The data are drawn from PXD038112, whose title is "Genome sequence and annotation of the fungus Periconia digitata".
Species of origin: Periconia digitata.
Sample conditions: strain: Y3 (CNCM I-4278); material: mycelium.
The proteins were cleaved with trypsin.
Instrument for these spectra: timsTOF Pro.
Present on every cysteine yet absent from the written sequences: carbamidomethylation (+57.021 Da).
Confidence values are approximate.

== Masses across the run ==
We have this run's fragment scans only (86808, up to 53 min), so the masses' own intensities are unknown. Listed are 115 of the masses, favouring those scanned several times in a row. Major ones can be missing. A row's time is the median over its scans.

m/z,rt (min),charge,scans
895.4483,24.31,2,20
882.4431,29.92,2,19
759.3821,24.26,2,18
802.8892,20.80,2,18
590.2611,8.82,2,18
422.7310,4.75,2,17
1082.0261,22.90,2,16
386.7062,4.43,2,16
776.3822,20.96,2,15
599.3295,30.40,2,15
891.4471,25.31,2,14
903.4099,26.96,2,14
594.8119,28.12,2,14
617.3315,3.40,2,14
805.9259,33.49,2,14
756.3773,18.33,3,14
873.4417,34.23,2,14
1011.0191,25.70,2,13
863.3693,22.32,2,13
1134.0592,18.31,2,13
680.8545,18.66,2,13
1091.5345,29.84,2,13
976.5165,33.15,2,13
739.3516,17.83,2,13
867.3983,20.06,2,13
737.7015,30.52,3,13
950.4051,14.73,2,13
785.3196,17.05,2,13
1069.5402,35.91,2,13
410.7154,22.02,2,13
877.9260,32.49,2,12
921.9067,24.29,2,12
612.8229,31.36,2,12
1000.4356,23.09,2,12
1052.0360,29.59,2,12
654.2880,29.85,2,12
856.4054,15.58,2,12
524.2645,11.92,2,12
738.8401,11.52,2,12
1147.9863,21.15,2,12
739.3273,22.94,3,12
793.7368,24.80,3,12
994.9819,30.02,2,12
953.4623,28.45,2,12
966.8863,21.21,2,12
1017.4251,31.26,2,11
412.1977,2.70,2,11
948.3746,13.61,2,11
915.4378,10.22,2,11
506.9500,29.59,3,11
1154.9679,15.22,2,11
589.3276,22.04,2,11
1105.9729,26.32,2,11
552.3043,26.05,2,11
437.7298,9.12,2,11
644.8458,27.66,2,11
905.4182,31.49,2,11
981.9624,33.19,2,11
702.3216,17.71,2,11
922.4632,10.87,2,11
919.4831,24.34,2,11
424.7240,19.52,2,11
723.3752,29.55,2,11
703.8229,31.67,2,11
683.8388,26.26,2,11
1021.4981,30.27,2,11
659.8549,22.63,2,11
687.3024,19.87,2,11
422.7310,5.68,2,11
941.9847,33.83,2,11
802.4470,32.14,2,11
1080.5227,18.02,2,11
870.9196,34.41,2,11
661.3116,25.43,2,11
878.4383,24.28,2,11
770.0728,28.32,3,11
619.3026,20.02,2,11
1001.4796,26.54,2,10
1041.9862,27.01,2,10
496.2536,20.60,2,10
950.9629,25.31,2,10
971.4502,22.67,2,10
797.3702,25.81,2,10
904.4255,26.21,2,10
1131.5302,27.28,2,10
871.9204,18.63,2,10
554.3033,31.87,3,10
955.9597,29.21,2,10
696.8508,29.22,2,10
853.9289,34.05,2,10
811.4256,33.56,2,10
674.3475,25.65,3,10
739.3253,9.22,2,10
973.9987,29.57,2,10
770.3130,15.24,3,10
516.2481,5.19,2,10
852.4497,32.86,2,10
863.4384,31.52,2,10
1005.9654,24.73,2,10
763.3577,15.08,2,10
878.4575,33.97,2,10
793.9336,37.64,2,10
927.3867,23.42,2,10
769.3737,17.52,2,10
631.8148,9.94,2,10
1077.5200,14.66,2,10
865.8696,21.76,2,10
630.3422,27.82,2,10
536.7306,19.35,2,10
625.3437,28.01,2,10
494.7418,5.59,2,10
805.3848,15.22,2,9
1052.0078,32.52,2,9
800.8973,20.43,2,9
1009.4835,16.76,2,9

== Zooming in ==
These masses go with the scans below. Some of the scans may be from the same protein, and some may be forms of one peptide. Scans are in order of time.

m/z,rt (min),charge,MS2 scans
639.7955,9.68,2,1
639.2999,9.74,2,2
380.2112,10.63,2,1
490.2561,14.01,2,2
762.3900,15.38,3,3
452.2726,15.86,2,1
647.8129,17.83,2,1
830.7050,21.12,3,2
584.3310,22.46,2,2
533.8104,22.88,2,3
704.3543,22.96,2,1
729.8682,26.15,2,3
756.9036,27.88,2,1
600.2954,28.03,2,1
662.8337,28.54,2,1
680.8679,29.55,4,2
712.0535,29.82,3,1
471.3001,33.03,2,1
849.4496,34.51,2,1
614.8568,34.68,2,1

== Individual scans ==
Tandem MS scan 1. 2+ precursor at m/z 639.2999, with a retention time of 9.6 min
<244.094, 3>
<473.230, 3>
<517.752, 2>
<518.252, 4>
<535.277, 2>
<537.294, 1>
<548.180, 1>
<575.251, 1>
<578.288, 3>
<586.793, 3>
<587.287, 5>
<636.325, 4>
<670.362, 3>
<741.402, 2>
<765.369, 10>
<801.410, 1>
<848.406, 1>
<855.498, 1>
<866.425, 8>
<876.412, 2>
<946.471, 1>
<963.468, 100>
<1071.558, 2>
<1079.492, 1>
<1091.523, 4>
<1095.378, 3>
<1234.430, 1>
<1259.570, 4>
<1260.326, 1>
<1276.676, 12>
Best hit: DAGAPTETTSATR
Conf.: 99%
Protein: RNA polymerase II degradation factor 1 (PDIGIT_LOCUS13445, A0A9W4UQK3)
Fragment ions:
<244.094, 3> "b3"
<473.230, 3> "y9-H2O^2+"
<517.752, 2> "y10^2+"
<518.252, 4> "y5-NH3"
<535.277, 2> "y5"
<537.294, 1> "?"
<548.180, 1> "?"
<575.251, 1> "?"
<578.288, 3> "?"
<586.793, 3> "?"
<587.287, 5> "?"
<636.325, 4> "y6"
<670.362, 3> "?"
<741.402, 2> "?"
<765.369, 10> "y7"
<801.410, 1> "?"
<848.406, 1> "y8-H2O"
<855.498, 1> "?"
<866.425, 8> "y8"
<876.412, 2> "?"
<946.471, 1> "?"
<963.468, 100> "y9"
<1071.558, 2> "?"
<1079.492, 1> "?"
<1091.523, 4> "y11"
<1095.378, 3> "?"
<1234.430, 1> "?"
<1259.570, 4> "?"
<1260.326, 1> "?"
<1276.676, 12> "?"

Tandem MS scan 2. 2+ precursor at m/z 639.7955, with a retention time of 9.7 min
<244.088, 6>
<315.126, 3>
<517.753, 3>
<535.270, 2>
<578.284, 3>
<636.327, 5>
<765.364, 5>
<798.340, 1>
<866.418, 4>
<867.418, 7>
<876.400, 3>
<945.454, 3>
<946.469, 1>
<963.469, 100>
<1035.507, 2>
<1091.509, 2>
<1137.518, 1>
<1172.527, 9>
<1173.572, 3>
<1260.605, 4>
Best hit: DAGAPTETTSATR selected as M+1
Conf.: 90%
Protein: RNA polymerase II degradation factor 1 (PDIGIT_LOCUS13445, A0A9W4UQK3)
Fragment ions:
<244.088, 6> "b3"
<315.126, 3> "b4"
<517.753, 3> "y10^2+"
<535.270, 2> "y5"
<578.284, 3> "?"
<636.327, 5> "y6"
<765.364, 5> "y7"
<798.340, 1> "?"
<866.418, 4> "y8"
<867.418, 7> "y8 isotope"
<876.400, 3> "?"
<945.454, 3> "y9-H2O"
<946.469, 1> "?"
<963.469, 100> "y9"
<1035.507, 2> "?"
<1091.509, 2> "y11"
<1137.518, 1> "?"
<1172.527, 9> "?"
<1173.572, 3> "?"
<1260.605, 4> "?"

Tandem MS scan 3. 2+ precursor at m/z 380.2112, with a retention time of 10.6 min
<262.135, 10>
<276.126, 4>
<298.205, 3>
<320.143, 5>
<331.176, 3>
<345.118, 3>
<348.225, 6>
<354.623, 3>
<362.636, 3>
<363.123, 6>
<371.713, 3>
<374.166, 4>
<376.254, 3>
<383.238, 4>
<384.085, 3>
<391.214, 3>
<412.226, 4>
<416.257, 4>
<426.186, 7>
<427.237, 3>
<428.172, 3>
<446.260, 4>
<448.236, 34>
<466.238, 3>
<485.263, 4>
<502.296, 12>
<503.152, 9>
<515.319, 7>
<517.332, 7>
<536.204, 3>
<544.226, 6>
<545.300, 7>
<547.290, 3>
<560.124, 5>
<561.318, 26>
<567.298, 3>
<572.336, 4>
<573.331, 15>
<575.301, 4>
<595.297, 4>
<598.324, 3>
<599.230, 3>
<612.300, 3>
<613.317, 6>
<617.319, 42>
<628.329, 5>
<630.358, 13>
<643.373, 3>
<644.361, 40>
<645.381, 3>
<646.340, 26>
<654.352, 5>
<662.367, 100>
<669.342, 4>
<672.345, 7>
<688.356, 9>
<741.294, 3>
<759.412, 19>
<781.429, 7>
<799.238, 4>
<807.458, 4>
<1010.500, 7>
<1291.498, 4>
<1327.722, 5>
Best hit: PTISVDK
Conf.: 75%
Protein: Phenylalanine--tRNA ligase beta subunit (PDIGIT_LOCUS6074, A0A9W4UC95), if the peptide is right
Fragment ions:
<262.135, 10> "y2"
<276.126, 4> "?"
<298.205, 3> "?"
<320.143, 5> "?"
<331.176, 3> "?"
<345.118, 3> "?"
<348.225, 6> "?"
<354.623, 3> "?"
<362.636, 3> "?"
<363.123, 6> "?"
<371.713, 3> "?"
<374.166, 4> "?"
<376.254, 3> "?"
<383.238, 4> "?"
<384.085, 3> "?"
<391.214, 3> "?"
<412.226, 4> "?"
<416.257, 4> "?"
<426.186, 7> "?"
<427.237, 3> "?"
<428.172, 3> "?"
<446.260, 4> "?"
<448.236, 34> "y4"
<466.238, 3> "?"
<485.263, 4> "?"
<502.296, 12> "?"
<503.152, 9> "?"
<515.319, 7> "?"
<517.332, 7> "?"
<536.204, 3> "?"
<544.226, 6> "?"
<545.300, 7> "?"
<547.290, 3> "?"
<560.124, 5> "?"
<561.318, 26> "y5"
<567.298, 3> "?"
<572.336, 4> "?"
<573.331, 15> "?"
<575.301, 4> "?"
<595.297, 4> "b6-H2O"
<598.324, 3> "?"
<599.230, 3> "?"
<612.300, 3> "?"
<613.317, 6> "b6"
<617.319, 42> "?"
<628.329, 5> "?"
<630.358, 13> "?"
<643.373, 3> "?"
<644.361, 40> "y6-H2O"
<645.381, 3> "?"
<646.340, 26> "?"
<654.352, 5> "?"
<662.367, 100> "y6"
<669.342, 4> "?"
<672.345, 7> "?"
<688.356, 9> "?"
<741.294, 3> "?"
<759.412, 19> "?"
<781.429, 7> "?"
<799.238, 4> "?"
<807.458, 4> "?"
<1010.500, 7> "?"
<1291.498, 4> "?"
<1327.722, 5> "?"

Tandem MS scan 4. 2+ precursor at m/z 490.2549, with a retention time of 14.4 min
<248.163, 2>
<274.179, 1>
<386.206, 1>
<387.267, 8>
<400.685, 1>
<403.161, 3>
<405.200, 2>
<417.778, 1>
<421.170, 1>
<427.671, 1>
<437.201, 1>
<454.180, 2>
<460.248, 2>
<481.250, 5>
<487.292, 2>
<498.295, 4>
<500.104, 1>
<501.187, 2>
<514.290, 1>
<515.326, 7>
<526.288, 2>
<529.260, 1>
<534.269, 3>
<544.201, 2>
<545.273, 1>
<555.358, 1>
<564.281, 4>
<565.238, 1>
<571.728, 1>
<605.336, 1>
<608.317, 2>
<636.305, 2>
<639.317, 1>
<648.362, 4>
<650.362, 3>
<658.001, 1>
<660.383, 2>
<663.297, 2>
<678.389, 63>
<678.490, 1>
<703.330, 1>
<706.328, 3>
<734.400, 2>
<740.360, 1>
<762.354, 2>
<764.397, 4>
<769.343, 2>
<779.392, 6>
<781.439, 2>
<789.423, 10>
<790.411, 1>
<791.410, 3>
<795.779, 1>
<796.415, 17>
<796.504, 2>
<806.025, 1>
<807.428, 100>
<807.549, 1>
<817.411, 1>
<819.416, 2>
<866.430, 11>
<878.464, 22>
Best hit: TAEYQIVR
Conf.: 99%
Protein: Phenylalanine--tRNA ligase beta subunit (PDIGIT_LOCUS6074, A0A9W4UC95)
Fragment ions:
<248.163, 2> "?"
<274.179, 1> "?"
<386.206, 1> "?"
<387.267, 8> "y3"
<400.685, 1> "?"
<403.161, 3> "?"
<405.200, 2> "?"
<417.778, 1> "?"
<421.170, 1> "EYQ internal"
<427.671, 1> "?"
<437.201, 1> "?"
<454.180, 2> "?"
<460.248, 2> "?"
<481.250, 5> "prec-H2O^2+"
<487.292, 2> "?"
<498.295, 4> "y4-NH3"
<500.104, 1> "?"
<501.187, 2> "?"
<514.290, 1> "?"
<515.326, 7> "y4"
<526.288, 2> "?"
<529.260, 1> "?"
<534.269, 3> "?"
<544.201, 2> "?"
<545.273, 1> "?"
<555.358, 1> "?"
<564.281, 4> "?"
<565.238, 1> "?"
<571.728, 1> "?"
<605.336, 1> "?"
<608.317, 2> "?"
<636.305, 2> "?"
<639.317, 1> "?"
<648.362, 4> "?"
<650.362, 3> "?"
<658.001, 1> "?"
<660.383, 2> "?"
<663.297, 2> "?"
<678.389, 63> "y5"
<678.490, 1> "?"
<703.330, 1> "?"
<706.328, 3> "b6"
<734.400, 2> "?"
<740.360, 1> "?"
<762.354, 2> "?"
<764.397, 4> "?"
<769.343, 2> "?"
<779.392, 6> "?"
<781.439, 2> "?"
<789.423, 10> "y6-H2O"
<790.411, 1> "y6-NH3"
<791.410, 3> "?"
<795.779, 1> "?"
<796.415, 17> "?"
<796.504, 2> "?"
<806.025, 1> "?"
<807.428, 100> "y6"
<807.549, 1> "?"
<817.411, 1> "?"
<819.416, 2> "?"
<866.430, 11> "?"
<878.464, 22> "y7"

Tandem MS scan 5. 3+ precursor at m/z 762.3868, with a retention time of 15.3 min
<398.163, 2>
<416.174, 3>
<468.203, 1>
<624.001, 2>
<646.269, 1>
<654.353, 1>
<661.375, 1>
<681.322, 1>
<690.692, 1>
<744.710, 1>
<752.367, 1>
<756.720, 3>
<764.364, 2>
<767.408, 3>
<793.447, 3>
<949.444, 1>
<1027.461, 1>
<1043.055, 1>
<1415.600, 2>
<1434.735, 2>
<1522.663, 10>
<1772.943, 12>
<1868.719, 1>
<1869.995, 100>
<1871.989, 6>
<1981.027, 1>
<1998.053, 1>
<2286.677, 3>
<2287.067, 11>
Best hit: EASQPPAAVEPEASKPAAPAAPAK
Conf.: 90%
Protein: RNA polymerase II degradation factor 1 (PDIGIT_LOCUS13445, A0A9W4UQK3)
Fragment ions:
<398.163, 2> "b4-H2O"
<416.174, 3> "b4"
<468.203, 1> "?"
<624.001, 2> "?"
<646.269, 1> "?"
<654.353, 1> "?"
<661.375, 1> "?"
<681.322, 1> "b7"
<690.692, 1> "?"
<744.710, 1> "?"
<752.367, 1> "b8"
<756.720, 3> "prec-NH3^3+"
<764.364, 2> "?"
<767.408, 3> "y16^2+"
<793.447, 3> "y9"
<949.444, 1> "?"
<1027.461, 1> "?"
<1043.055, 1> "y22^2+"
<1415.600, 2> "?"
<1434.735, 2> "y15"
<1522.663, 10> "?"
<1772.943, 12> "y19"
<1868.719, 1> "?"
<1869.995, 100> "y20"
<1871.989, 6> "?"
<1981.027, 1> "y21-NH3"
<1998.053, 1> "y21"
<2286.677, 3> "?"
<2287.067, 11> "?"

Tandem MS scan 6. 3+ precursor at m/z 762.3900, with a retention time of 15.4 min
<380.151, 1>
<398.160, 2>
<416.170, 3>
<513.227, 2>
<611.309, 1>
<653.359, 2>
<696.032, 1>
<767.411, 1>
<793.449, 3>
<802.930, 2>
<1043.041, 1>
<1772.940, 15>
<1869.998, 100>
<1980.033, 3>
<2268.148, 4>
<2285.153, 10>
The same precursor as scan 5 and at about the same time. Recurring here: that scan's b4, y9, y16^2+, y19, y20 and y22^2+.
Best hit: EASQPPAAVEPEASKPAAPAAPAK
Conf.: 90%
Protein: RNA polymerase II degradation factor 1 (PDIGIT_LOCUS13445, A0A9W4UQK3)
Fragment ions:
<380.151, 1> "?"
<398.160, 2> "b4-H2O"
<416.170, 3> "b4"
<513.227, 2> "b5"
<611.309, 1> "?"
<653.359, 2> "y14^2+"
<696.032, 1> "?"
<767.411, 1> "y16^2+"
<793.449, 3> "y9"
<802.930, 2> "y17^2+"
<1043.041, 1> "y22^2+"
<1772.940, 15> "y19"
<1869.998, 100> "y20"
<1980.033, 3> "y21-H2O"
<2268.148, 4> "?"
<2285.153, 10> "prec"

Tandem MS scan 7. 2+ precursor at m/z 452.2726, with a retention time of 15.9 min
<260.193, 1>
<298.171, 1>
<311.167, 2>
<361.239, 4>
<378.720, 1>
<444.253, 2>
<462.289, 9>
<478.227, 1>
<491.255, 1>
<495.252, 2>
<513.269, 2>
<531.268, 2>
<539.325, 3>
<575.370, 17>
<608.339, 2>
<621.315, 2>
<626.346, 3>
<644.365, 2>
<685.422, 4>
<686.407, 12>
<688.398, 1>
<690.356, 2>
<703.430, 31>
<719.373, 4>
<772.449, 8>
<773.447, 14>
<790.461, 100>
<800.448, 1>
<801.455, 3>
Best hit: ISQLTTLK
Conf.: 99%
Protein: RNA polymerase II degradation factor 1 (PDIGIT_LOCUS13445, A0A9W4UQK3)
Fragment ions:
<260.193, 1> "y2"
<298.171, 1> "?"
<311.167, 2> "b3-H2O"
<361.239, 4> "y3"
<378.720, 1> "?"
<444.253, 2> "?"
<462.289, 9> "y4"
<478.227, 1> "?"
<491.255, 1> "?"
<495.252, 2> "?"
<513.269, 2> "?"
<531.268, 2> "?"
<539.325, 3> "?"
<575.370, 17> "y5"
<608.339, 2> "?"
<621.315, 2> "?"
<626.346, 3> "b6-H2O"
<644.365, 2> "b6"
<685.422, 4> "y6-H2O"
<686.407, 12> "y6-NH3"
<688.398, 1> "?"
<690.356, 2> "?"
<703.430, 31> "y6"
<719.373, 4> "?"
<772.449, 8> "y7-H2O"
<773.447, 14> "y7-NH3"
<790.461, 100> "y7"
<800.448, 1> "?"
<801.455, 3> "?"

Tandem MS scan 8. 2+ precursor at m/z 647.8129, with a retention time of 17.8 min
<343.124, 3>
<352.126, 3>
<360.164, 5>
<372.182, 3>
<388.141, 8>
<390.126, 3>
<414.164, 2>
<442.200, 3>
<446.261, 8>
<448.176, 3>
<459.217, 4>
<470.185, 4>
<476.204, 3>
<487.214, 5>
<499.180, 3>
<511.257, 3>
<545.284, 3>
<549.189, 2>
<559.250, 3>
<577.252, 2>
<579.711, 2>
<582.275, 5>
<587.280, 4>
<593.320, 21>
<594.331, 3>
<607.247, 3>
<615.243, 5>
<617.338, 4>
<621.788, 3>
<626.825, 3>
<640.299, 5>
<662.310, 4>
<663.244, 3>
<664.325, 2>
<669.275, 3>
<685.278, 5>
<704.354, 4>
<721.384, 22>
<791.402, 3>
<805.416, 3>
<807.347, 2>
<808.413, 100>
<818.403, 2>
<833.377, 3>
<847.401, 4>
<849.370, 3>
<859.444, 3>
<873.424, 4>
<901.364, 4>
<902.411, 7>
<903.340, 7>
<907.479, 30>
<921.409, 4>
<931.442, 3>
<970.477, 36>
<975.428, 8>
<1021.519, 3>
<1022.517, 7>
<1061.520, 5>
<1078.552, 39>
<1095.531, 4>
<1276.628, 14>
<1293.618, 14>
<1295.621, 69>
Best hit: SEGNVSQFAEVK
Conf.: 99%
Protein: RNA polymerase II degradation factor 1 (PDIGIT_LOCUS13445, A0A9W4UQK3)
Fragment ions:
<343.124, 3> "?"
<352.126, 3> "?"
<360.164, 5> "?"
<372.182, 3> "?"
<388.141, 8> "b4"
<390.126, 3> "?"
<414.164, 2> "?"
<442.200, 3> "?"
<446.261, 8> "y4"
<448.176, 3> "?"
<459.217, 4> "a5"
<470.185, 4> "b5-NH3"
<476.204, 3> "?"
<487.214, 5> "b5"
<499.180, 3> "?"
<511.257, 3> "y9^2+"
<545.284, 3> "?"
<549.189, 2> "?"
<559.250, 3> "?"
<577.252, 2> "?"
<579.711, 2> "?"
<582.275, 5> "?"
<587.280, 4> "?"
<593.320, 21> "y5"
<594.331, 3> "?"
<607.247, 3> "?"
<615.243, 5> "?"
<617.338, 4> "?"
<621.788, 3> "?"
<626.825, 3> "?"
<640.299, 5> "?"
<662.310, 4> "?"
<663.244, 3> "?"
<664.325, 2> "?"
<669.275, 3> "?"
<685.278, 5> "b7-NH3"
<704.354, 4> "y6-NH3"
<721.384, 22> "y6"
<791.402, 3> "y7-NH3"
<805.416, 3> "?"
<807.347, 2> "?"
<808.413, 100> "y7"
<818.403, 2> "?"
<833.377, 3> "?"
<847.401, 4> "?"
<849.370, 3> "b8"
<859.444, 3> "?"
<873.424, 4> "?"
<901.364, 4> "?"
<902.411, 7> "b9-H2O"
<903.340, 7> "?"
<907.479, 30> "y8"
<921.409, 4> "?"
<931.442, 3> "?"
<970.477, 36> "?"
<975.428, 8> "?"
<1021.519, 3> "y9"
<1022.517, 7> "?"
<1061.520, 5> "y10-NH3"
<1078.552, 39> "y10"
<1095.531, 4> "?"
<1276.628, 14> "?"
<1293.618, 14> "?"
<1295.621, 69> "?"

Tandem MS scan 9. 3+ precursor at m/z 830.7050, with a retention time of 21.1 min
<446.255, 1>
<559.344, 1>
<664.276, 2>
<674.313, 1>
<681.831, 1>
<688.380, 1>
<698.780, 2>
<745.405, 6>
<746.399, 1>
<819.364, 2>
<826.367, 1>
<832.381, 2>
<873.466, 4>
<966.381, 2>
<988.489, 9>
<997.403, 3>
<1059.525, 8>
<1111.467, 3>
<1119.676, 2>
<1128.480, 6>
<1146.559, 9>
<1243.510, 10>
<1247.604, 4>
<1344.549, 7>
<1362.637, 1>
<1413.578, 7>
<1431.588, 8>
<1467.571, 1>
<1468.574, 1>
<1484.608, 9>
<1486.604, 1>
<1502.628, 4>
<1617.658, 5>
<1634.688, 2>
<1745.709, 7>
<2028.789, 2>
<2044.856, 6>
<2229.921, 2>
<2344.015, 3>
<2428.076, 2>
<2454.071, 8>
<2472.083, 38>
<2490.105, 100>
Best hit: QTNGDHSSSTIDTSADQGELGELK
Conf.: 90%
Protein: RNA polymerase II degradation factor 1 (PDIGIT_LOCUS13445, A0A9W4UQK3)
Fragment ions:
<446.255, 1> "y4"
<559.344, 1> "y5"
<664.276, 2> "b13-NH3^2+"
<674.313, 1> "?"
<681.831, 1> "y13^2+"
<688.380, 1> "y6"
<698.780, 2> "?"
<745.405, 6> "y7"
<746.399, 1> "?"
<819.364, 2> "?"
<826.367, 1> "?"
<832.381, 2> "?"
<873.466, 4> "y8"
<966.381, 2> "b19^2+"
<988.489, 9> "y9"
<997.403, 3> "b10-H2O"
<1059.525, 8> "y10"
<1111.467, 3> "b11-NH3"
<1119.676, 2> "?"
<1128.480, 6> "b11"
<1146.559, 9> "y11"
<1243.510, 10> "b12"
<1247.604, 4> "y12"
<1344.549, 7> "b13"
<1362.637, 1> "y13"
<1413.578, 7> "b14-H2O"
<1431.588, 8> "b14"
<1467.571, 1> "?"
<1468.574, 1> "?"
<1484.608, 9> "b15-H2O"
<1486.604, 1> "?"
<1502.628, 4> "b15"
<1617.658, 5> "b16"
<1634.688, 2> "?"
<1745.709, 7> "b17"
<2028.789, 2> "?"
<2044.856, 6> "b20"
<2229.921, 2> "?"
<2344.015, 3> "b23"
<2428.076, 2> "?"
<2454.071, 8> "?"
<2472.083, 38> "?"
<2490.105, 100> "prec"

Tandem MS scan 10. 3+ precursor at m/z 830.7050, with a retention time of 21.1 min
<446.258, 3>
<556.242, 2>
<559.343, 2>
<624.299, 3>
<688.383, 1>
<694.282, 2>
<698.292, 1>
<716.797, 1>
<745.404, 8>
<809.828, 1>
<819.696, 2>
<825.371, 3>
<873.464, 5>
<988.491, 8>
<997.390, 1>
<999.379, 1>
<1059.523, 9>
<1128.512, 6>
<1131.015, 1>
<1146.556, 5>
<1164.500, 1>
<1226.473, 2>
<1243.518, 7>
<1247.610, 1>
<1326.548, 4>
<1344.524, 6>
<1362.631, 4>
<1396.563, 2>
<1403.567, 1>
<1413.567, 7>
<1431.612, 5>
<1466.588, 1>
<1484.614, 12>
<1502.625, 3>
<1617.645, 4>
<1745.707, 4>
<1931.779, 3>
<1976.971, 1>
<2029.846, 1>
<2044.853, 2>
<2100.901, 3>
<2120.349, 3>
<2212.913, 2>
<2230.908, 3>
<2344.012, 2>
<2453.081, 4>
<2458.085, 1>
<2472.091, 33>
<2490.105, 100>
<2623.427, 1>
The same precursor as scan 9 and at about the same time. The peaks in common include scan 9's y6, y7, y8, y9, y10, y11, y12 and y13.
Best hit: QTNGDHSSSTIDTSADQGELGELK
Conf.: 99%
Protein: RNA polymerase II degradation factor 1 (PDIGIT_LOCUS13445, A0A9W4UQK3)
Fragment ions:
<446.258, 3> "y4"
<556.242, 2> "b11-NH3^2+"
<559.343, 2> "y5"
<624.299, 3> "y12^2+"
<688.383, 1> "y6"
<694.282, 2> "?"
<698.292, 1> "?"
<716.797, 1> "?"
<745.404, 8> "y7"
<809.828, 1> "?"
<819.696, 2> "?"
<825.371, 3> "?"
<873.464, 5> "y8"
<988.491, 8> "y9"
<997.390, 1> "b10-H2O"
<999.379, 1> "?"
<1059.523, 9> "y10"
<1128.512, 6> "?"
<1131.015, 1> "y22^2+"
<1146.556, 5> "y11"
<1164.500, 1> "?"
<1226.473, 2> "b12-NH3"
<1243.518, 7> "b12"
<1247.610, 1> "y12"
<1326.548, 4> "b13-H2O"
<1344.524, 6> "?"
<1362.631, 4> "y13"
<1396.563, 2> "?"
<1403.567, 1> "?"
<1413.567, 7> "b14-H2O"
<1431.612, 5> "?"
<1466.588, 1> "?"
<1484.614, 12> "b15-H2O"
<1502.625, 3> "b15"
<1617.645, 4> "b16"
<1745.707, 4> "b17"
<1931.779, 3> "b19"
<1976.971, 1> "?"
<2029.846, 1> "?"
<2044.853, 2> "b20"
<2100.901, 3> "?"
<2120.349, 3> "?"
<2212.913, 2> "b22-H2O"
<2230.908, 3> "b22"
<2344.012, 2> "b23"
<2453.081, 4> "?"
<2458.085, 1> "?"
<2472.091, 33> "?"
<2490.105, 100> "prec"
<2623.427, 1> "?"

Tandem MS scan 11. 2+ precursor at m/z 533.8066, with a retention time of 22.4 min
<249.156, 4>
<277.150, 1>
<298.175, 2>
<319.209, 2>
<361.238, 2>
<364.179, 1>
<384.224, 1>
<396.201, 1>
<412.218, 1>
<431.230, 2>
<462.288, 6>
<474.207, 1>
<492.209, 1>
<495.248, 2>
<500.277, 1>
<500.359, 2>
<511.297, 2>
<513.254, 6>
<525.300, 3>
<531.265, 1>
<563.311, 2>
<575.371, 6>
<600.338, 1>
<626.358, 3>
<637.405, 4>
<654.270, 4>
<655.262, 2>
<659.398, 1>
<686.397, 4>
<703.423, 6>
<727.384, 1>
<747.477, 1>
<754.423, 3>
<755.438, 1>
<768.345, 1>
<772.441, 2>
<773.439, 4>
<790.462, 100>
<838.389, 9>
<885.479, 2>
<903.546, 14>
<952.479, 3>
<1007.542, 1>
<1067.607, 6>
Relative to scan 7, the neutral mass is about 163.07 Da heavier. Shared peaks include scan 7's y3, y4, y5, y6 and y7.
Best hit: YISQLTTLK
Conf.: 99%
Protein: RNA polymerase II degradation factor 1 (PDIGIT_LOCUS13445, A0A9W4UQK3)
Fragment ions:
<249.156, 4> "a2"
<277.150, 1> "b2"
<298.175, 2> "?"
<319.209, 2> "?"
<361.238, 2> "y3"
<364.179, 1> "b3"
<384.224, 1> "?"
<396.201, 1> "?"
<412.218, 1> "?"
<431.230, 2> "?"
<462.288, 6> "y4"
<474.207, 1> "?"
<492.209, 1> "?"
<495.248, 2> "?"
<500.277, 1> "?"
<500.359, 2> "?"
<511.297, 2> "?"
<513.254, 6> "?"
<525.300, 3> "prec-NH3^2+"
<531.265, 1> "?"
<563.311, 2> "?"
<575.371, 6> "y5"
<600.338, 1> "?"
<626.358, 3> "?"
<637.405, 4> "?"
<654.270, 4> "?"
<655.262, 2> "?"
<659.398, 1> "?"
<686.397, 4> "y6-NH3"
<703.423, 6> "y6"
<727.384, 1> "?"
<747.477, 1> "?"
<754.423, 3> "?"
<755.438, 1> "?"
<768.345, 1> "?"
<772.441, 2> "y7-H2O"
<773.439, 4> "y7-NH3"
<790.462, 100> "y7"
<838.389, 9> "?"
<885.479, 2> "?"
<903.546, 14> "y8"
<952.479, 3> "?"
<1007.542, 1> "?"
<1067.607, 6> "?"

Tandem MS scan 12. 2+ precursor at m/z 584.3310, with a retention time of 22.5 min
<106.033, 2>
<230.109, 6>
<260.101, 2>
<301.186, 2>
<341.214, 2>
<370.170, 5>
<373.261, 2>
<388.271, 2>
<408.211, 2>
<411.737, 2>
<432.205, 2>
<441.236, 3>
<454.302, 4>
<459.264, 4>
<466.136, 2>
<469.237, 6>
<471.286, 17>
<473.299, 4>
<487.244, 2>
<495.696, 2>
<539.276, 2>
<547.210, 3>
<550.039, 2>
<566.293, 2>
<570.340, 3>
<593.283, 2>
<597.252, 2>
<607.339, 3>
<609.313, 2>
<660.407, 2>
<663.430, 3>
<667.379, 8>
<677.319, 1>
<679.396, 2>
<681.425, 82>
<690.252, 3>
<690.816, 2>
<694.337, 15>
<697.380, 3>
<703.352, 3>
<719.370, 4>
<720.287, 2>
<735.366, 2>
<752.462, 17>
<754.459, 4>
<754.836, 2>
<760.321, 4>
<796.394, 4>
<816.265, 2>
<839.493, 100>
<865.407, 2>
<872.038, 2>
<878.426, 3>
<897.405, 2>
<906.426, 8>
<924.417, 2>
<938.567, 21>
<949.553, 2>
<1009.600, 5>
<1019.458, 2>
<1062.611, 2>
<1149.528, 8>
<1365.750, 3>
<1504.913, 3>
Best hit: SAAVSAPLPINK
Conf.: 99%
Protein: Phenylalanine--tRNA ligase beta subunit (PDIGIT_LOCUS6074, A0A9W4UC95)
Fragment ions:
<106.033, 2> "?"
<230.109, 6> "b3"
<260.101, 2> "?"
<301.186, 2> "?"
<341.214, 2> "y6^2+"
<370.170, 5> "?"
<373.261, 2> "?"
<388.271, 2> "?"
<408.211, 2> "?"
<411.737, 2> "y8-NH3^2+"
<432.205, 2> "?"
<441.236, 3> "?"
<454.302, 4> "?"
<459.264, 4> "?"
<466.136, 2> "?"
<469.237, 6> "b6-H2O"
<471.286, 17> "y4"
<473.299, 4> "?"
<487.244, 2> "b6"
<495.696, 2> "?"
<539.276, 2> "?"
<547.210, 3> "?"
<550.039, 2> "?"
<566.293, 2> "b7-H2O"
<570.340, 3> "?"
<593.283, 2> "?"
<597.252, 2> "?"
<607.339, 3> "?"
<609.313, 2> "?"
<660.407, 2> "?"
<663.430, 3> "?"
<667.379, 8> "?"
<677.319, 1> "?"
<679.396, 2> "?"
<681.425, 82> "y6"
<690.252, 3> "?"
<690.816, 2> "?"
<694.337, 15> "?"
<697.380, 3> "b8"
<703.352, 3> "?"
<719.370, 4> "?"
<720.287, 2> "?"
<735.366, 2> "?"
<752.462, 17> "y7"
<754.459, 4> "?"
<754.836, 2> "?"
<760.321, 4> "?"
<796.394, 4> "?"
<816.265, 2> "?"
<839.493, 100> "y8"
<865.407, 2> "?"
<872.038, 2> "?"
<878.426, 3> "?"
<897.405, 2> "?"
<906.426, 8> "?"
<924.417, 2> "?"
<938.567, 21> "y9"
<949.553, 2> "?"
<1009.600, 5> "y10"
<1019.458, 2> "?"
<1062.611, 2> "y11-H2O"
<1149.528, 8> "?"
<1365.750, 3> "?"
<1504.913, 3> "?"

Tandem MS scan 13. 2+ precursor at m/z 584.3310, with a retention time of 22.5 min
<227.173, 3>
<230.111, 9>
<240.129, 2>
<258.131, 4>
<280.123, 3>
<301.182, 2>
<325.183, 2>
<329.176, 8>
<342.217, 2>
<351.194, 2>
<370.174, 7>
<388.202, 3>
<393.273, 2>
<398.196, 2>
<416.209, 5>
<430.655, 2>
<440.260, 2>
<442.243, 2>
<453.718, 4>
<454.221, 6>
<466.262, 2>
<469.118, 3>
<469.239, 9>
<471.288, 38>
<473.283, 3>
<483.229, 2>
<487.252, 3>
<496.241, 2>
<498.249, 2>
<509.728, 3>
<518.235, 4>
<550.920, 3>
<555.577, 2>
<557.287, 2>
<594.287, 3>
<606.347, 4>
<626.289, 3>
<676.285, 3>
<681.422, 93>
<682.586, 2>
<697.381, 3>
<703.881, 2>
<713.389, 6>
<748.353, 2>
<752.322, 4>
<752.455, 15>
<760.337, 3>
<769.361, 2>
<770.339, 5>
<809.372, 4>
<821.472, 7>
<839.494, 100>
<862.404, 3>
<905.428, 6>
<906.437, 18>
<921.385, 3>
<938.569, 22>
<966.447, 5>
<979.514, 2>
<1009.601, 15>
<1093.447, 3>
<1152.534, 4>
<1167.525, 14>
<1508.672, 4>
Same precursor as scan 12 and at about the same time. Recurring here: scan 12's b6, b8, y4, y6, y7, y8, y9 and y10.
Best hit: SAAVSAPLPINK
Conf.: 99%
Protein: Phenylalanine--tRNA ligase beta subunit (PDIGIT_LOCUS6074, A0A9W4UC95)
Fragment ions:
<227.173, 3> "?"
<230.111, 9> "b3"
<240.129, 2> "?"
<258.131, 4> "?"
<280.123, 3> "?"
<301.182, 2> "a4"
<325.183, 2> "PIN internal"
<329.176, 8> "b4"
<342.217, 2> "?"
<351.194, 2> "?"
<370.174, 7> "?"
<388.202, 3> "?"
<393.273, 2> "?"
<398.196, 2> "b5-H2O"
<416.209, 5> "b5"
<430.655, 2> "?"
<440.260, 2> "?"
<442.243, 2> "?"
<453.718, 4> "?"
<454.221, 6> "?"
<466.262, 2> "?"
<469.118, 3> "?"
<469.239, 9> "b6-H2O"
<471.288, 38> "y4"
<473.283, 3> "?"
<483.229, 2> "?"
<487.252, 3> "b6"
<496.241, 2> "?"
<498.249, 2> "?"
<509.728, 3> "?"
<518.235, 4> "?"
<550.920, 3> "?"
<555.577, 2> "?"
<557.287, 2> "?"
<594.287, 3> "?"
<606.347, 4> "?"
<626.289, 3> "?"
<676.285, 3> "?"
<681.422, 93> "y6"
<682.586, 2> "?"
<697.381, 3> "b8"
<703.881, 2> "?"
<713.389, 6> "?"
<748.353, 2> "?"
<752.322, 4> "?"
<752.455, 15> "y7"
<760.337, 3> "?"
<769.361, 2> "?"
<770.339, 5> "?"
<809.372, 4> "?"
<821.472, 7> "y8-H2O"
<839.494, 100> "y8"
<862.404, 3> "?"
<905.428, 6> "?"
<906.437, 18> "?"
<921.385, 3> "?"
<938.569, 22> "y9"
<966.447, 5> "?"
<979.514, 2> "?"
<1009.601, 15> "y10"
<1093.447, 3> "?"
<1152.534, 4> "?"
<1167.525, 14> "?"
<1508.672, 4> "?"

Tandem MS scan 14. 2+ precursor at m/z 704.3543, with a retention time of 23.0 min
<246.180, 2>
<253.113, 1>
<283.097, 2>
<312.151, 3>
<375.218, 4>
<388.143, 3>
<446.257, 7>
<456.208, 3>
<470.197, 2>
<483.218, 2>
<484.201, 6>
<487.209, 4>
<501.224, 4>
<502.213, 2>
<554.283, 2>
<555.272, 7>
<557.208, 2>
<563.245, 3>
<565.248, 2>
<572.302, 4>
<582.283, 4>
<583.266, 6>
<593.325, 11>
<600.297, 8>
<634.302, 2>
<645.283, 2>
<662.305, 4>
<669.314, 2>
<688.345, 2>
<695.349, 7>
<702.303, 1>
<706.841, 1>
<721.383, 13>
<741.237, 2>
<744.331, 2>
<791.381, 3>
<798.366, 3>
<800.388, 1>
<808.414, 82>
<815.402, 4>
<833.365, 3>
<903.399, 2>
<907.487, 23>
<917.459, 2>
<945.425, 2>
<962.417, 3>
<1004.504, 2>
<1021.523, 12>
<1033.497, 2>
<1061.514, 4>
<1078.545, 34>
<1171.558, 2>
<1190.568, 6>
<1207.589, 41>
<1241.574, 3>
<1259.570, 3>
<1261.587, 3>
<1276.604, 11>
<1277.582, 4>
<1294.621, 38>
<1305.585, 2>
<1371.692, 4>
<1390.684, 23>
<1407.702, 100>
Compared with scan 8, the neutral mass is about 113.08 Da heavier. Recurring here: scan 8's y4, y5, y6, y7, y8, y9 and y10. Moved by the same mass: scan 8's b4 to 501.224 (b5 here), b5 to 600.297 (b6 here).
Best hit: ISEGNVSQFAEVK
Conf.: 99%
Protein: RNA polymerase II degradation factor 1 (PDIGIT_LOCUS13445, A0A9W4UQK3)
Fragment ions:
<246.180, 2> "y2"
<253.113, 1> "?"
<283.097, 2> "?"
<312.151, 3> "b3-H2O"
<375.218, 4> "y3"
<388.143, 3> "SEGN internal"
<446.257, 7> "y4"
<456.208, 3> "?"
<470.197, 2> "?"
<483.218, 2> "b5-H2O"
<484.201, 6> "b5-NH3"
<487.209, 4> "?"
<501.224, 4> "b5"
<502.213, 2> "?"
<554.283, 2> "?"
<555.272, 7> "?"
<557.208, 2> "?"
<563.245, 3> "?"
<565.248, 2> "?"
<572.302, 4> "a6"
<582.283, 4> "b6-H2O"
<583.266, 6> "b6-NH3"
<593.325, 11> "y5"
<600.297, 8> "b6"
<634.302, 2> "?"
<645.283, 2> "?"
<662.305, 4> "?"
<669.314, 2> "b7-H2O"
<688.345, 2> "?"
<695.349, 7> "prec-H2O^2+"
<702.303, 1> "?"
<706.841, 1> "?"
<721.383, 13> "y6"
<741.237, 2> "?"
<744.331, 2> "?"
<791.381, 3> "y7-NH3"
<798.366, 3> "b8-NH3"
<800.388, 1> "?"
<808.414, 82> "y7"
<815.402, 4> "?"
<833.365, 3> "?"
<903.399, 2> "?"
<907.487, 23> "y8"
<917.459, 2> "?"
<945.425, 2> "b9-NH3"
<962.417, 3> "?"
<1004.504, 2> "y9-NH3"
<1021.523, 12> "y9"
<1033.497, 2> "b10"
<1061.514, 4> "y10-NH3"
<1078.545, 34> "y10"
<1171.558, 2> "?"
<1190.568, 6> "y11-NH3"
<1207.589, 41> "y11"
<1241.574, 3> "?"
<1259.570, 3> "?"
<1261.587, 3> "b12"
<1276.604, 11> "y12-H2O"
<1277.582, 4> "y12-NH3"
<1294.621, 38> "y12"
<1305.585, 2> "?"
<1371.692, 4> "?"
<1390.684, 23> "?"
<1407.702, 100> "prec"

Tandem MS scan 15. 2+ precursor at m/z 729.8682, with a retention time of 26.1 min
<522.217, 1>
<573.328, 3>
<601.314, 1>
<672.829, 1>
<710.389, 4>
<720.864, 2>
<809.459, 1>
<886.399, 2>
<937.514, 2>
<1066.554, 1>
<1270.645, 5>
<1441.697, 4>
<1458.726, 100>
Best hit: TSGFEQVHGLLDR
Conf.: 99%
Protein: Phenylalanine--tRNA ligase beta subunit (PDIGIT_LOCUS6074, A0A9W4UC95)
Fragment ions:
<522.217, 1> "b5"
<573.328, 3> "y5"
<601.314, 1> "?"
<672.829, 1> "?"
<710.389, 4> "y6"
<720.864, 2> "prec-H2O^2+"
<809.459, 1> "y7"
<886.399, 2> "b8"
<937.514, 2> "y8"
<1066.554, 1> "y9"
<1270.645, 5> "y11"
<1441.697, 4> "?"
<1458.726, 100> "prec"

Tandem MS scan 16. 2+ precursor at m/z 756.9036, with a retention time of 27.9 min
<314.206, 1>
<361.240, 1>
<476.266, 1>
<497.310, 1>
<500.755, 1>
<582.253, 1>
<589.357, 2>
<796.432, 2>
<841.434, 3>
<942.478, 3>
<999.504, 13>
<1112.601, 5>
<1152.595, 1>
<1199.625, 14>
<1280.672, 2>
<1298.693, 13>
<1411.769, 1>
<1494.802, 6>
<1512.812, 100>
Best hit: TLVSIGTHDLDTIK
Conf.: 99%
Protein: Phenylalanine--tRNA ligase beta subunit (PDIGIT_LOCUS6074, A0A9W4UC95)
Fragment ions:
<314.206, 1> "b3"
<361.240, 1> "y3"
<476.266, 1> "y4"
<497.310, 1> "?"
<500.755, 1> "?"
<582.253, 1> "?"
<589.357, 2> "y5"
<796.432, 2> "?"
<841.434, 3> "y7"
<942.478, 3> "y8"
<999.504, 13> "y9"
<1112.601, 5> "y10"
<1152.595, 1> "b11"
<1199.625, 14> "y11"
<1280.672, 2> "y12-H2O"
<1298.693, 13> "y12"
<1411.769, 1> "y13"
<1494.802, 6> "?"
<1512.812, 100> "prec"

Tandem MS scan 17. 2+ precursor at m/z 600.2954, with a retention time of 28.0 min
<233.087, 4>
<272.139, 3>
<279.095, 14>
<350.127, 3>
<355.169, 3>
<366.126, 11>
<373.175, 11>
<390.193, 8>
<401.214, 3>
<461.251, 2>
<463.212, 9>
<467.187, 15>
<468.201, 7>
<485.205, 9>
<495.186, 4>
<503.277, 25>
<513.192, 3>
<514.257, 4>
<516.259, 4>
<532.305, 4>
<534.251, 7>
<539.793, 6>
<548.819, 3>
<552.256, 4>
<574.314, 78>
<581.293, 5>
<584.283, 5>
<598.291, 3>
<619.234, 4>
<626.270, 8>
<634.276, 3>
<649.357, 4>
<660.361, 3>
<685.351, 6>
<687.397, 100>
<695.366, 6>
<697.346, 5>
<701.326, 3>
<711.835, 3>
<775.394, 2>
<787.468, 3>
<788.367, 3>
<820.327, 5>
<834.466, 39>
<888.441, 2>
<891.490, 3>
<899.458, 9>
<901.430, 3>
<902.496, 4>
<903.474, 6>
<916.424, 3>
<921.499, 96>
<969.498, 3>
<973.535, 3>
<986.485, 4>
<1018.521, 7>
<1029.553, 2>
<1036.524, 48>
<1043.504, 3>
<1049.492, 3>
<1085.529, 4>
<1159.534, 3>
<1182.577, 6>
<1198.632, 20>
Best hit: YDSFIALQDK
Conf.: 99%
Protein: Phenylalanine--tRNA ligase beta subunit (PDIGIT_LOCUS6074, A0A9W4UC95)
Fragment ions:
<233.087, 4> "?"
<272.139, 3> "?"
<279.095, 14> "b2"
<350.127, 3> "?"
<355.169, 3> "?"
<366.126, 11> "b3"
<373.175, 11> "?"
<390.193, 8> "y3"
<401.214, 3> "?"
<461.251, 2> "y8^2+"
<463.212, 9> "DSFI internal"
<467.187, 15> "?"
<468.201, 7> "?"
<485.205, 9> "?"
<495.186, 4> "b4-H2O"
<503.277, 25> "y4"
<513.192, 3> "b4"
<514.257, 4> "?"
<516.259, 4> "?"
<532.305, 4> "?"
<534.251, 7> "?"
<539.793, 6> "?"
<548.819, 3> "?"
<552.256, 4> "?"
<574.314, 78> "y5"
<581.293, 5> "?"
<584.283, 5> "?"
<598.291, 3> "?"
<619.234, 4> "?"
<626.270, 8> "b5"
<634.276, 3> "?"
<649.357, 4> "?"
<660.361, 3> "?"
<685.351, 6> "?"
<687.397, 100> "y6"
<695.366, 6> "?"
<697.346, 5> "?"
<701.326, 3> "?"
<711.835, 3> "?"
<775.394, 2> "?"
<787.468, 3> "?"
<788.367, 3> "?"
<820.327, 5> "?"
<834.466, 39> "y7"
<888.441, 2> "?"
<891.490, 3> "?"
<899.458, 9> "?"
<901.430, 3> "?"
<902.496, 4> "?"
<903.474, 6> "?"
<916.424, 3> "?"
<921.499, 96> "y8"
<969.498, 3> "?"
<973.535, 3> "?"
<986.485, 4> "?"
<1018.521, 7> "y9-H2O"
<1029.553, 2> "?"
<1036.524, 48> "y9"
<1043.504, 3> "?"
<1049.492, 3> "?"
<1085.529, 4> "?"
<1159.534, 3> "?"
<1182.577, 6> "?"
<1198.632, 20> "?"

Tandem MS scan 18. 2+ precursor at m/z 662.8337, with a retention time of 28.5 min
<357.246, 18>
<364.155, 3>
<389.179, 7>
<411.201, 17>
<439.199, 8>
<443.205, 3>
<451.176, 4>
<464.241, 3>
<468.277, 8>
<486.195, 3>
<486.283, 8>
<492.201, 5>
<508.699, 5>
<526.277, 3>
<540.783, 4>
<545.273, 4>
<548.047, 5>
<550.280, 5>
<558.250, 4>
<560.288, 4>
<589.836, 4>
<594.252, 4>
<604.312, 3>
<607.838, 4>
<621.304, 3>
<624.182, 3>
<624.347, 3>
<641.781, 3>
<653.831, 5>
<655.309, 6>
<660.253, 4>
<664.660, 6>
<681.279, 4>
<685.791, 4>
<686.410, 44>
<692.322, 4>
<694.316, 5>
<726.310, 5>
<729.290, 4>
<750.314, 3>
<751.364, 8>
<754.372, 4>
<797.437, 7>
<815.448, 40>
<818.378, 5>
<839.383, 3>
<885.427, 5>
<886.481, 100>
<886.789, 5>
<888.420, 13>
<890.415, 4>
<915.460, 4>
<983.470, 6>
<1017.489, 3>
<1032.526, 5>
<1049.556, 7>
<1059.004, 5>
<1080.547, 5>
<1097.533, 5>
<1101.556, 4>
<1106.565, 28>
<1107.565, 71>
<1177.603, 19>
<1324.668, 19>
Best hit: FAGYAESIEPLK
Conf.: 99%
Protein: Phenylalanine--tRNA ligase beta subunit (PDIGIT_LOCUS6074, A0A9W4UC95)
Fragment ions:
<357.246, 18> "y3"
<364.155, 3> "?"
<389.179, 7> "?"
<411.201, 17> "a4"
<439.199, 8> "b4"
<443.205, 3> "?"
<451.176, 4> "YAES internal"
<464.241, 3> "?"
<468.277, 8> "y4-H2O"
<486.195, 3> "?"
<486.283, 8> "y4"
<492.201, 5> "?"
<508.699, 5> "?"
<526.277, 3> "?"
<540.783, 4> "?"
<545.273, 4> "y10-NH3^2+"
<548.047, 5> "?"
<550.280, 5> "?"
<558.250, 4> "?"
<560.288, 4> "?"
<589.836, 4> "?"
<594.252, 4> "?"
<604.312, 3> "?"
<607.838, 4> "?"
<621.304, 3> "?"
<624.182, 3> "?"
<624.347, 3> "?"
<641.781, 3> "?"
<653.831, 5> "prec-H2O^2+"
<655.309, 6> "?"
<660.253, 4> "?"
<664.660, 6> "?"
<681.279, 4> "?"
<685.791, 4> "?"
<686.410, 44> "y6"
<692.322, 4> "?"
<694.316, 5> "?"
<726.310, 5> "b7"
<729.290, 4> "?"
<750.314, 3> "?"
<751.364, 8> "?"
<754.372, 4> "?"
<797.437, 7> "y7-H2O"
<815.448, 40> "y7"
<818.378, 5> "?"
<839.383, 3> "b8"
<885.427, 5> "?"
<886.481, 100> "y8"
<886.789, 5> "?"
<888.420, 13> "?"
<890.415, 4> "?"
<915.460, 4> "?"
<983.470, 6> "?"
<1017.489, 3> "?"
<1032.526, 5> "y9-NH3"
<1049.556, 7> "y9"
<1059.004, 5> "?"
<1080.547, 5> "?"
<1097.533, 5> "?"
<1101.556, 4> "?"
<1106.565, 28> "y10"
<1107.565, 71> "?"
<1177.603, 19> "y11"
<1324.668, 19> "prec"

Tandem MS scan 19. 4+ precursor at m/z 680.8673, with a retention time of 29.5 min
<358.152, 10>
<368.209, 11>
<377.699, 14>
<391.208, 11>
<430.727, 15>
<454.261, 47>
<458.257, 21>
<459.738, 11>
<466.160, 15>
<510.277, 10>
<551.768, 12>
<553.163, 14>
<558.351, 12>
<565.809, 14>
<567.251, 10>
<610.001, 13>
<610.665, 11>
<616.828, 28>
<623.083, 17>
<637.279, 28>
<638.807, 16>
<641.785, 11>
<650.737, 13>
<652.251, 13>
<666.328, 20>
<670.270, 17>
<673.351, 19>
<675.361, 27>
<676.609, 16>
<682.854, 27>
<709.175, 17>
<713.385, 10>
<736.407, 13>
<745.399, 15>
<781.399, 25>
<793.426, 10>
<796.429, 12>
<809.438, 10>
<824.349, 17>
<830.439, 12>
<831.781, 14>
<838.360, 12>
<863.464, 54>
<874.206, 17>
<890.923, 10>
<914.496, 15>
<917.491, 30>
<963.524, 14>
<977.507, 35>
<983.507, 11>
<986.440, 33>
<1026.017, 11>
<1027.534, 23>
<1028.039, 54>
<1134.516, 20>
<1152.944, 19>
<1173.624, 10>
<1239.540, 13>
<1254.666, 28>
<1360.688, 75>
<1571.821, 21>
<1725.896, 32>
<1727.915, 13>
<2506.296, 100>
Best hit: LTPDKLPETPGPELTLTPSKDELTK
Conf.: 60%
Protein: RNA polymerase II degradation factor 1 (PDIGIT_LOCUS13445, A0A9W4UQK3), if the peptide is right
Fragment ions:
<358.152, 10> "?"
<368.209, 11> "?"
<377.699, 14> "?"
<391.208, 11> "?"
<430.727, 15> "?"
<454.261, 47> "PDKL internal"
<458.257, 21> "?"
<459.738, 11> "?"
<466.160, 15> "?"
<510.277, 10> "?"
<551.768, 12> "?"
<553.163, 14> "?"
<558.351, 12> "?"
<565.809, 14> "?"
<567.251, 10> "?"
<610.001, 13> "?"
<610.665, 11> "?"
<616.828, 28> "y11^2+"
<623.083, 17> "?"
<637.279, 28> "?"
<638.807, 16> "?"
<641.785, 11> "?"
<650.737, 13> "?"
<652.251, 13> "?"
<666.328, 20> "?"
<670.270, 17> "?"
<673.351, 19> "?"
<675.361, 27> "?"
<676.609, 16> "prec-NH3^4+"
<682.854, 27> "?"
<709.175, 17> "?"
<713.385, 10> "?"
<736.407, 13> "?"
<745.399, 15> "?"
<781.399, 25> "?"
<793.426, 10> "?"
<796.429, 12> "?"
<809.438, 10> "?"
<824.349, 17> "?"
<830.439, 12> "?"
<831.781, 14> "?"
<838.360, 12> "?"
<863.464, 54> "y16^2+"
<874.206, 17> "?"
<890.923, 10> "?"
<914.496, 15> "?"
<917.491, 30> "y8"
<963.524, 14> "?"
<977.507, 35> "b9-H2O"
<983.507, 11> "?"
<986.440, 33> "?"
<1026.017, 11> "?"
<1027.534, 23> "?"
<1028.039, 54> "?"
<1134.516, 20> "?"
<1152.944, 19> "?"
<1173.624, 10> "?"
<1239.540, 13> "?"
<1254.666, 28> "?"
<1360.688, 75> "?"
<1571.821, 21> "b15-H2O"
<1725.896, 32> "y16"
<1727.915, 13> "?"
<2506.296, 100> "y23"

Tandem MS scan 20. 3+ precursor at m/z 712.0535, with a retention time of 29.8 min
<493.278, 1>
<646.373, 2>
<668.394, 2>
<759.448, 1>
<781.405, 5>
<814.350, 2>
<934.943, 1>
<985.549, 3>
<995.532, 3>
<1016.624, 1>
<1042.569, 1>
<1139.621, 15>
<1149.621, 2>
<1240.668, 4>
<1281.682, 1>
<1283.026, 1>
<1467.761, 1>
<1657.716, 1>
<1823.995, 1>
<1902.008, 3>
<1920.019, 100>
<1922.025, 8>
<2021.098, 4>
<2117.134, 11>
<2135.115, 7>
Best hit: LTPDKLPETPGPELTLTPSK
Conf.: 90%
Protein: RNA polymerase II degradation factor 1 (PDIGIT_LOCUS13445, A0A9W4UQK3)
Fragment ions:
<493.278, 1> "y9^2+"
<646.373, 2> "y6"
<668.394, 2> "b6"
<759.448, 1> "y7"
<781.405, 5> "?"
<814.350, 2> "?"
<934.943, 1> "?"
<985.549, 3> "y9"
<995.532, 3> "b9"
<1016.624, 1> "?"
<1042.569, 1> "y10"
<1139.621, 15> "y11"
<1149.621, 2> "?"
<1240.668, 4> "y12"
<1281.682, 1> "?"
<1283.026, 1> "?"
<1467.761, 1> "?"
<1657.716, 1> "?"
<1823.995, 1> "?"
<1902.008, 3> "y18-H2O"
<1920.019, 100> "y18"
<1922.025, 8> "?"
<2021.098, 4> "?"
<2117.134, 11> "?"
<2135.115, 7> "?"

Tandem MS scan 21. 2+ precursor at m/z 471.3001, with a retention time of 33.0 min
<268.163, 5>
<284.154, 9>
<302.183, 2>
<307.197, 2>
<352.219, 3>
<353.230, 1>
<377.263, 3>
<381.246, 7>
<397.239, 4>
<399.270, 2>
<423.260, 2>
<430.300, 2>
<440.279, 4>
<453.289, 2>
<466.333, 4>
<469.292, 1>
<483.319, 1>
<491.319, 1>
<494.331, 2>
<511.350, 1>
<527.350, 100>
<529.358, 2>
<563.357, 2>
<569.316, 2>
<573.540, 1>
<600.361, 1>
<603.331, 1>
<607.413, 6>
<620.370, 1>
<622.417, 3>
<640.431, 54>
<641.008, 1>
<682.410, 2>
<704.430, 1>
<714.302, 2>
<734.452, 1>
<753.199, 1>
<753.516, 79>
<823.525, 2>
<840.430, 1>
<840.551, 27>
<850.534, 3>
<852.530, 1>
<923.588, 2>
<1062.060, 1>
Best hit: TSLLPGLLK
Conf.: 99%
Protein: Phenylalanine--tRNA ligase beta subunit (PDIGIT_LOCUS6074, A0A9W4UC95)
Fragment ions:
<268.163, 5> "LPG internal"
<284.154, 9> "?"
<302.183, 2> "?"
<307.197, 2> "?"
<352.219, 3> "?"
<353.230, 1> "?"
<377.263, 3> "y7^2+"
<381.246, 7> "LLPG internal"
<397.239, 4> "b4-H2O"
<399.270, 2> "?"
<423.260, 2> "?"
<430.300, 2> "y4"
<440.279, 4> "?"
<453.289, 2> "?"
<466.333, 4> "?"
<469.292, 1> "?"
<483.319, 1> "?"
<491.319, 1> "?"
<494.331, 2> "?"
<511.350, 1> "?"
<527.350, 100> "y5"
<529.358, 2> "?"
<563.357, 2> "?"
<569.316, 2> "?"
<573.540, 1> "?"
<600.361, 1> "?"
<603.331, 1> "?"
<607.413, 6> "?"
<620.370, 1> "?"
<622.417, 3> "?"
<640.431, 54> "y6"
<641.008, 1> "?"
<682.410, 2> "b7"
<704.430, 1> "?"
<714.302, 2> "?"
<734.452, 1> "?"
<753.199, 1> "?"
<753.516, 79> "y7"
<823.525, 2> "y8-NH3"
<840.430, 1> "?"
<840.551, 27> "y8"
<850.534, 3> "?"
<852.530, 1> "?"
<923.588, 2> "?"
<1062.060, 1> "?"

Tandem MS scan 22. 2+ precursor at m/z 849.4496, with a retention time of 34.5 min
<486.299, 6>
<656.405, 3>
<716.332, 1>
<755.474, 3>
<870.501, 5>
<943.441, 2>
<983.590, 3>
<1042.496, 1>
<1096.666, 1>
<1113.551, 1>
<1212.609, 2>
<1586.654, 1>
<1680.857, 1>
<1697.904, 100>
Best hit: PSSESNLLDVAVPITR
Conf.: 90%
Protein: Phenylalanine--tRNA ligase beta subunit (PDIGIT_LOCUS6074, A0A9W4UC95)
Fragment ions:
<486.299, 6> "y4"
<656.405, 3> "y6"
<716.332, 1> "?"
<755.474, 3> "y7"
<870.501, 5> "y8"
<943.441, 2> "b9"
<983.590, 3> "y9"
<1042.496, 1> "b10"
<1096.666, 1> "y10"
<1113.551, 1> "b11"
<1212.609, 2> "b12"
<1586.654, 1> "?"
<1680.857, 1> "?"
<1697.904, 100> "prec"

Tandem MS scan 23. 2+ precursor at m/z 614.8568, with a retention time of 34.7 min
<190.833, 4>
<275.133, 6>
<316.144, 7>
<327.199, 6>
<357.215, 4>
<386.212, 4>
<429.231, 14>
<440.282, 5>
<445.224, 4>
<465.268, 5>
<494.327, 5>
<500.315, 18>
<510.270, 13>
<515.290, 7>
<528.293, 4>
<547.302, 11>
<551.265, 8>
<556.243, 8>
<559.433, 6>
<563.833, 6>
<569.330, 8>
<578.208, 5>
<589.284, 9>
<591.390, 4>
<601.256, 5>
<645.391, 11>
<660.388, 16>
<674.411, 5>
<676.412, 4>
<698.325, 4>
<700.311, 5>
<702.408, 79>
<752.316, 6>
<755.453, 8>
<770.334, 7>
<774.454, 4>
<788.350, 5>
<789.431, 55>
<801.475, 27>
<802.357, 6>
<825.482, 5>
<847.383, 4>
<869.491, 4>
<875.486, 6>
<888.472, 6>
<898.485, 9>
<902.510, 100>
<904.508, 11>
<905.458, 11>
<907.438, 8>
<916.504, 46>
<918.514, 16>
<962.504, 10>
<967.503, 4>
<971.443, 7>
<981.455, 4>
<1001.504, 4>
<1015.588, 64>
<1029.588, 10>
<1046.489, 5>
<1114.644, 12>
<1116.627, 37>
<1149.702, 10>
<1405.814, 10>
Best hit: NVLIEITALDK
Conf.: 99%
Protein: Phenylalanine--tRNA ligase beta subunit (PDIGIT_LOCUS6074, A0A9W4UC95)
Fragment ions:
<190.833, 4> "?"
<275.133, 6> "?"
<316.144, 7> "?"
<327.199, 6> "b3"
<357.215, 4> "y3-H2O"
<386.212, 4> "y7-H2O^2+"
<429.231, 14> "y4-NH3"
<440.282, 5> "b4"
<445.224, 4> "?"
<465.268, 5> "?"
<494.327, 5> "?"
<500.315, 18> "?"
<510.270, 13> "?"
<515.290, 7> "?"
<528.293, 4> "?"
<547.302, 11> "y5"
<551.265, 8> "?"
<556.243, 8> "?"
<559.433, 6> "?"
<563.833, 6> "?"
<569.330, 8> "b5"
<578.208, 5> "?"
<589.284, 9> "?"
<591.390, 4> "?"
<601.256, 5> "?"
<645.391, 11> "?"
<660.388, 16> "y6"
<674.411, 5> "?"
<676.412, 4> "?"
<698.325, 4> "?"
<700.311, 5> "?"
<702.408, 79> "?"
<752.316, 6> "?"
<755.453, 8> "?"
<770.334, 7> "?"
<774.454, 4> "?"
<788.350, 5> "?"
<789.431, 55> "y7"
<801.475, 27> "?"
<802.357, 6> "?"
<825.482, 5> "?"
<847.383, 4> "?"
<869.491, 4> "?"
<875.486, 6> "?"
<888.472, 6> "?"
<898.485, 9> "?"
<902.510, 100> "y8"
<904.508, 11> "?"
<905.458, 11> "?"
<907.438, 8> "?"
<916.504, 46> "?"
<918.514, 16> "?"
<962.504, 10> "?"
<967.503, 4> "?"
<971.443, 7> "?"
<981.455, 4> "?"
<1001.504, 4> "?"
<1015.588, 64> "y9"
<1029.588, 10> "?"
<1046.489, 5> "?"
<1114.644, 12> "y10"
<1116.627, 37> "?"
<1149.702, 10> "?"
<1405.814, 10> "?"

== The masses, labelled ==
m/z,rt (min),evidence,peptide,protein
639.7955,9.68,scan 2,DAGAPTETTSATR selected as M+1,RNA polymerase II degradation factor 1 (A0A9W4UQK3)
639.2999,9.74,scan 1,DAGAPTETTSATR,RNA polymerase II degradation factor 1 (A0A9W4UQK3)
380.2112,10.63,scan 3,PTISVDK (uncertain),"Phenylalanine--tRNA ligase beta subunit (A0A9W4UC95), if the peptide is right"
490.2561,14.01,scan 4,TAEYQIVR,Phenylalanine--tRNA ligase beta subunit (A0A9W4UC95)
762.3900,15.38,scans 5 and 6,EASQPPAAVEPEASKPAAPAAPAK,RNA polymerase II degradation factor 1 (A0A9W4UQK3)
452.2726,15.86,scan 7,ISQLTTLK,RNA polymerase II degradation factor 1 (A0A9W4UQK3)
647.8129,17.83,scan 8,SEGNVSQFAEVK,RNA polymerase II degradation factor 1 (A0A9W4UQK3)
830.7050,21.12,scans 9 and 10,QTNGDHSSSTIDTSADQGELGELK,RNA polymerase II degradation factor 1 (A0A9W4UQK3)
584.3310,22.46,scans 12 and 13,SAAVSAPLPINK,Phenylalanine--tRNA ligase beta subunit (A0A9W4UC95)
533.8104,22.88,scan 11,YISQLTTLK,RNA polymerase II degradation factor 1 (A0A9W4UQK3)
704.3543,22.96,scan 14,ISEGNVSQFAEVK,RNA polymerase II degradation factor 1 (A0A9W4UQK3)
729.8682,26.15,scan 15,TSGFEQVHGLLDR,Phenylalanine--tRNA ligase beta subunit (A0A9W4UC95)
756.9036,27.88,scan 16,TLVSIGTHDLDTIK,Phenylalanine--tRNA ligase beta subunit (A0A9W4UC95)
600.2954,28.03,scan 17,YDSFIALQDK,Phenylalanine--tRNA ligase beta subunit (A0A9W4UC95)
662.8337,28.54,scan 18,FAGYAESIEPLK,Phenylalanine--tRNA ligase beta subunit (A0A9W4UC95)
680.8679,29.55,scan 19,LTPDKLPETPGPELTLTPSKDELTK (uncertain),"RNA polymerase II degradation factor 1 (A0A9W4UQK3), if the peptide is right"
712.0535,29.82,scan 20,LTPDKLPETPGPELTLTPSK,RNA polymerase II degradation factor 1 (A0A9W4UQK3)
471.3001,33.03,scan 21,TSLLPGLLK,Phenylalanine--tRNA ligase beta subunit (A0A9W4UC95)
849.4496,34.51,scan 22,PSSESNLLDVAVPITR,Phenylalanine--tRNA ligase beta subunit (A0A9W4UC95)
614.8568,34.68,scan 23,NVLIEITALDK,Phenylalanine--tRNA ligase beta subunit (A0A9W4UC95)

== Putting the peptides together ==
- Scans 1, 2, 5, 6, 7, 8, 9, 10, 11, 14 and 20: 8 peptides of RNA polymerase II degradation factor 1 (PDIGIT_LOCUS13445, A0A9W4UQK3). These scans cover residues 32-55, 58-66, 95-107, 119-131, 195-218 and 293-312 of its 934 residues. Scan 19 may belong here too.
- Scans 4, 12, 13, 15, 16, 17, 18, 21, 22 and 23: 9 peptides of Phenylalanine--tRNA ligase beta subunit (PDIGIT_LOCUS6074, A0A9W4UC95). These scans cover residues 128-137, 147-160, 242-252, 266-277, 330-345, 375-386, 435-451 and 496-508 of its 592 residues. Scan 3 may belong here too.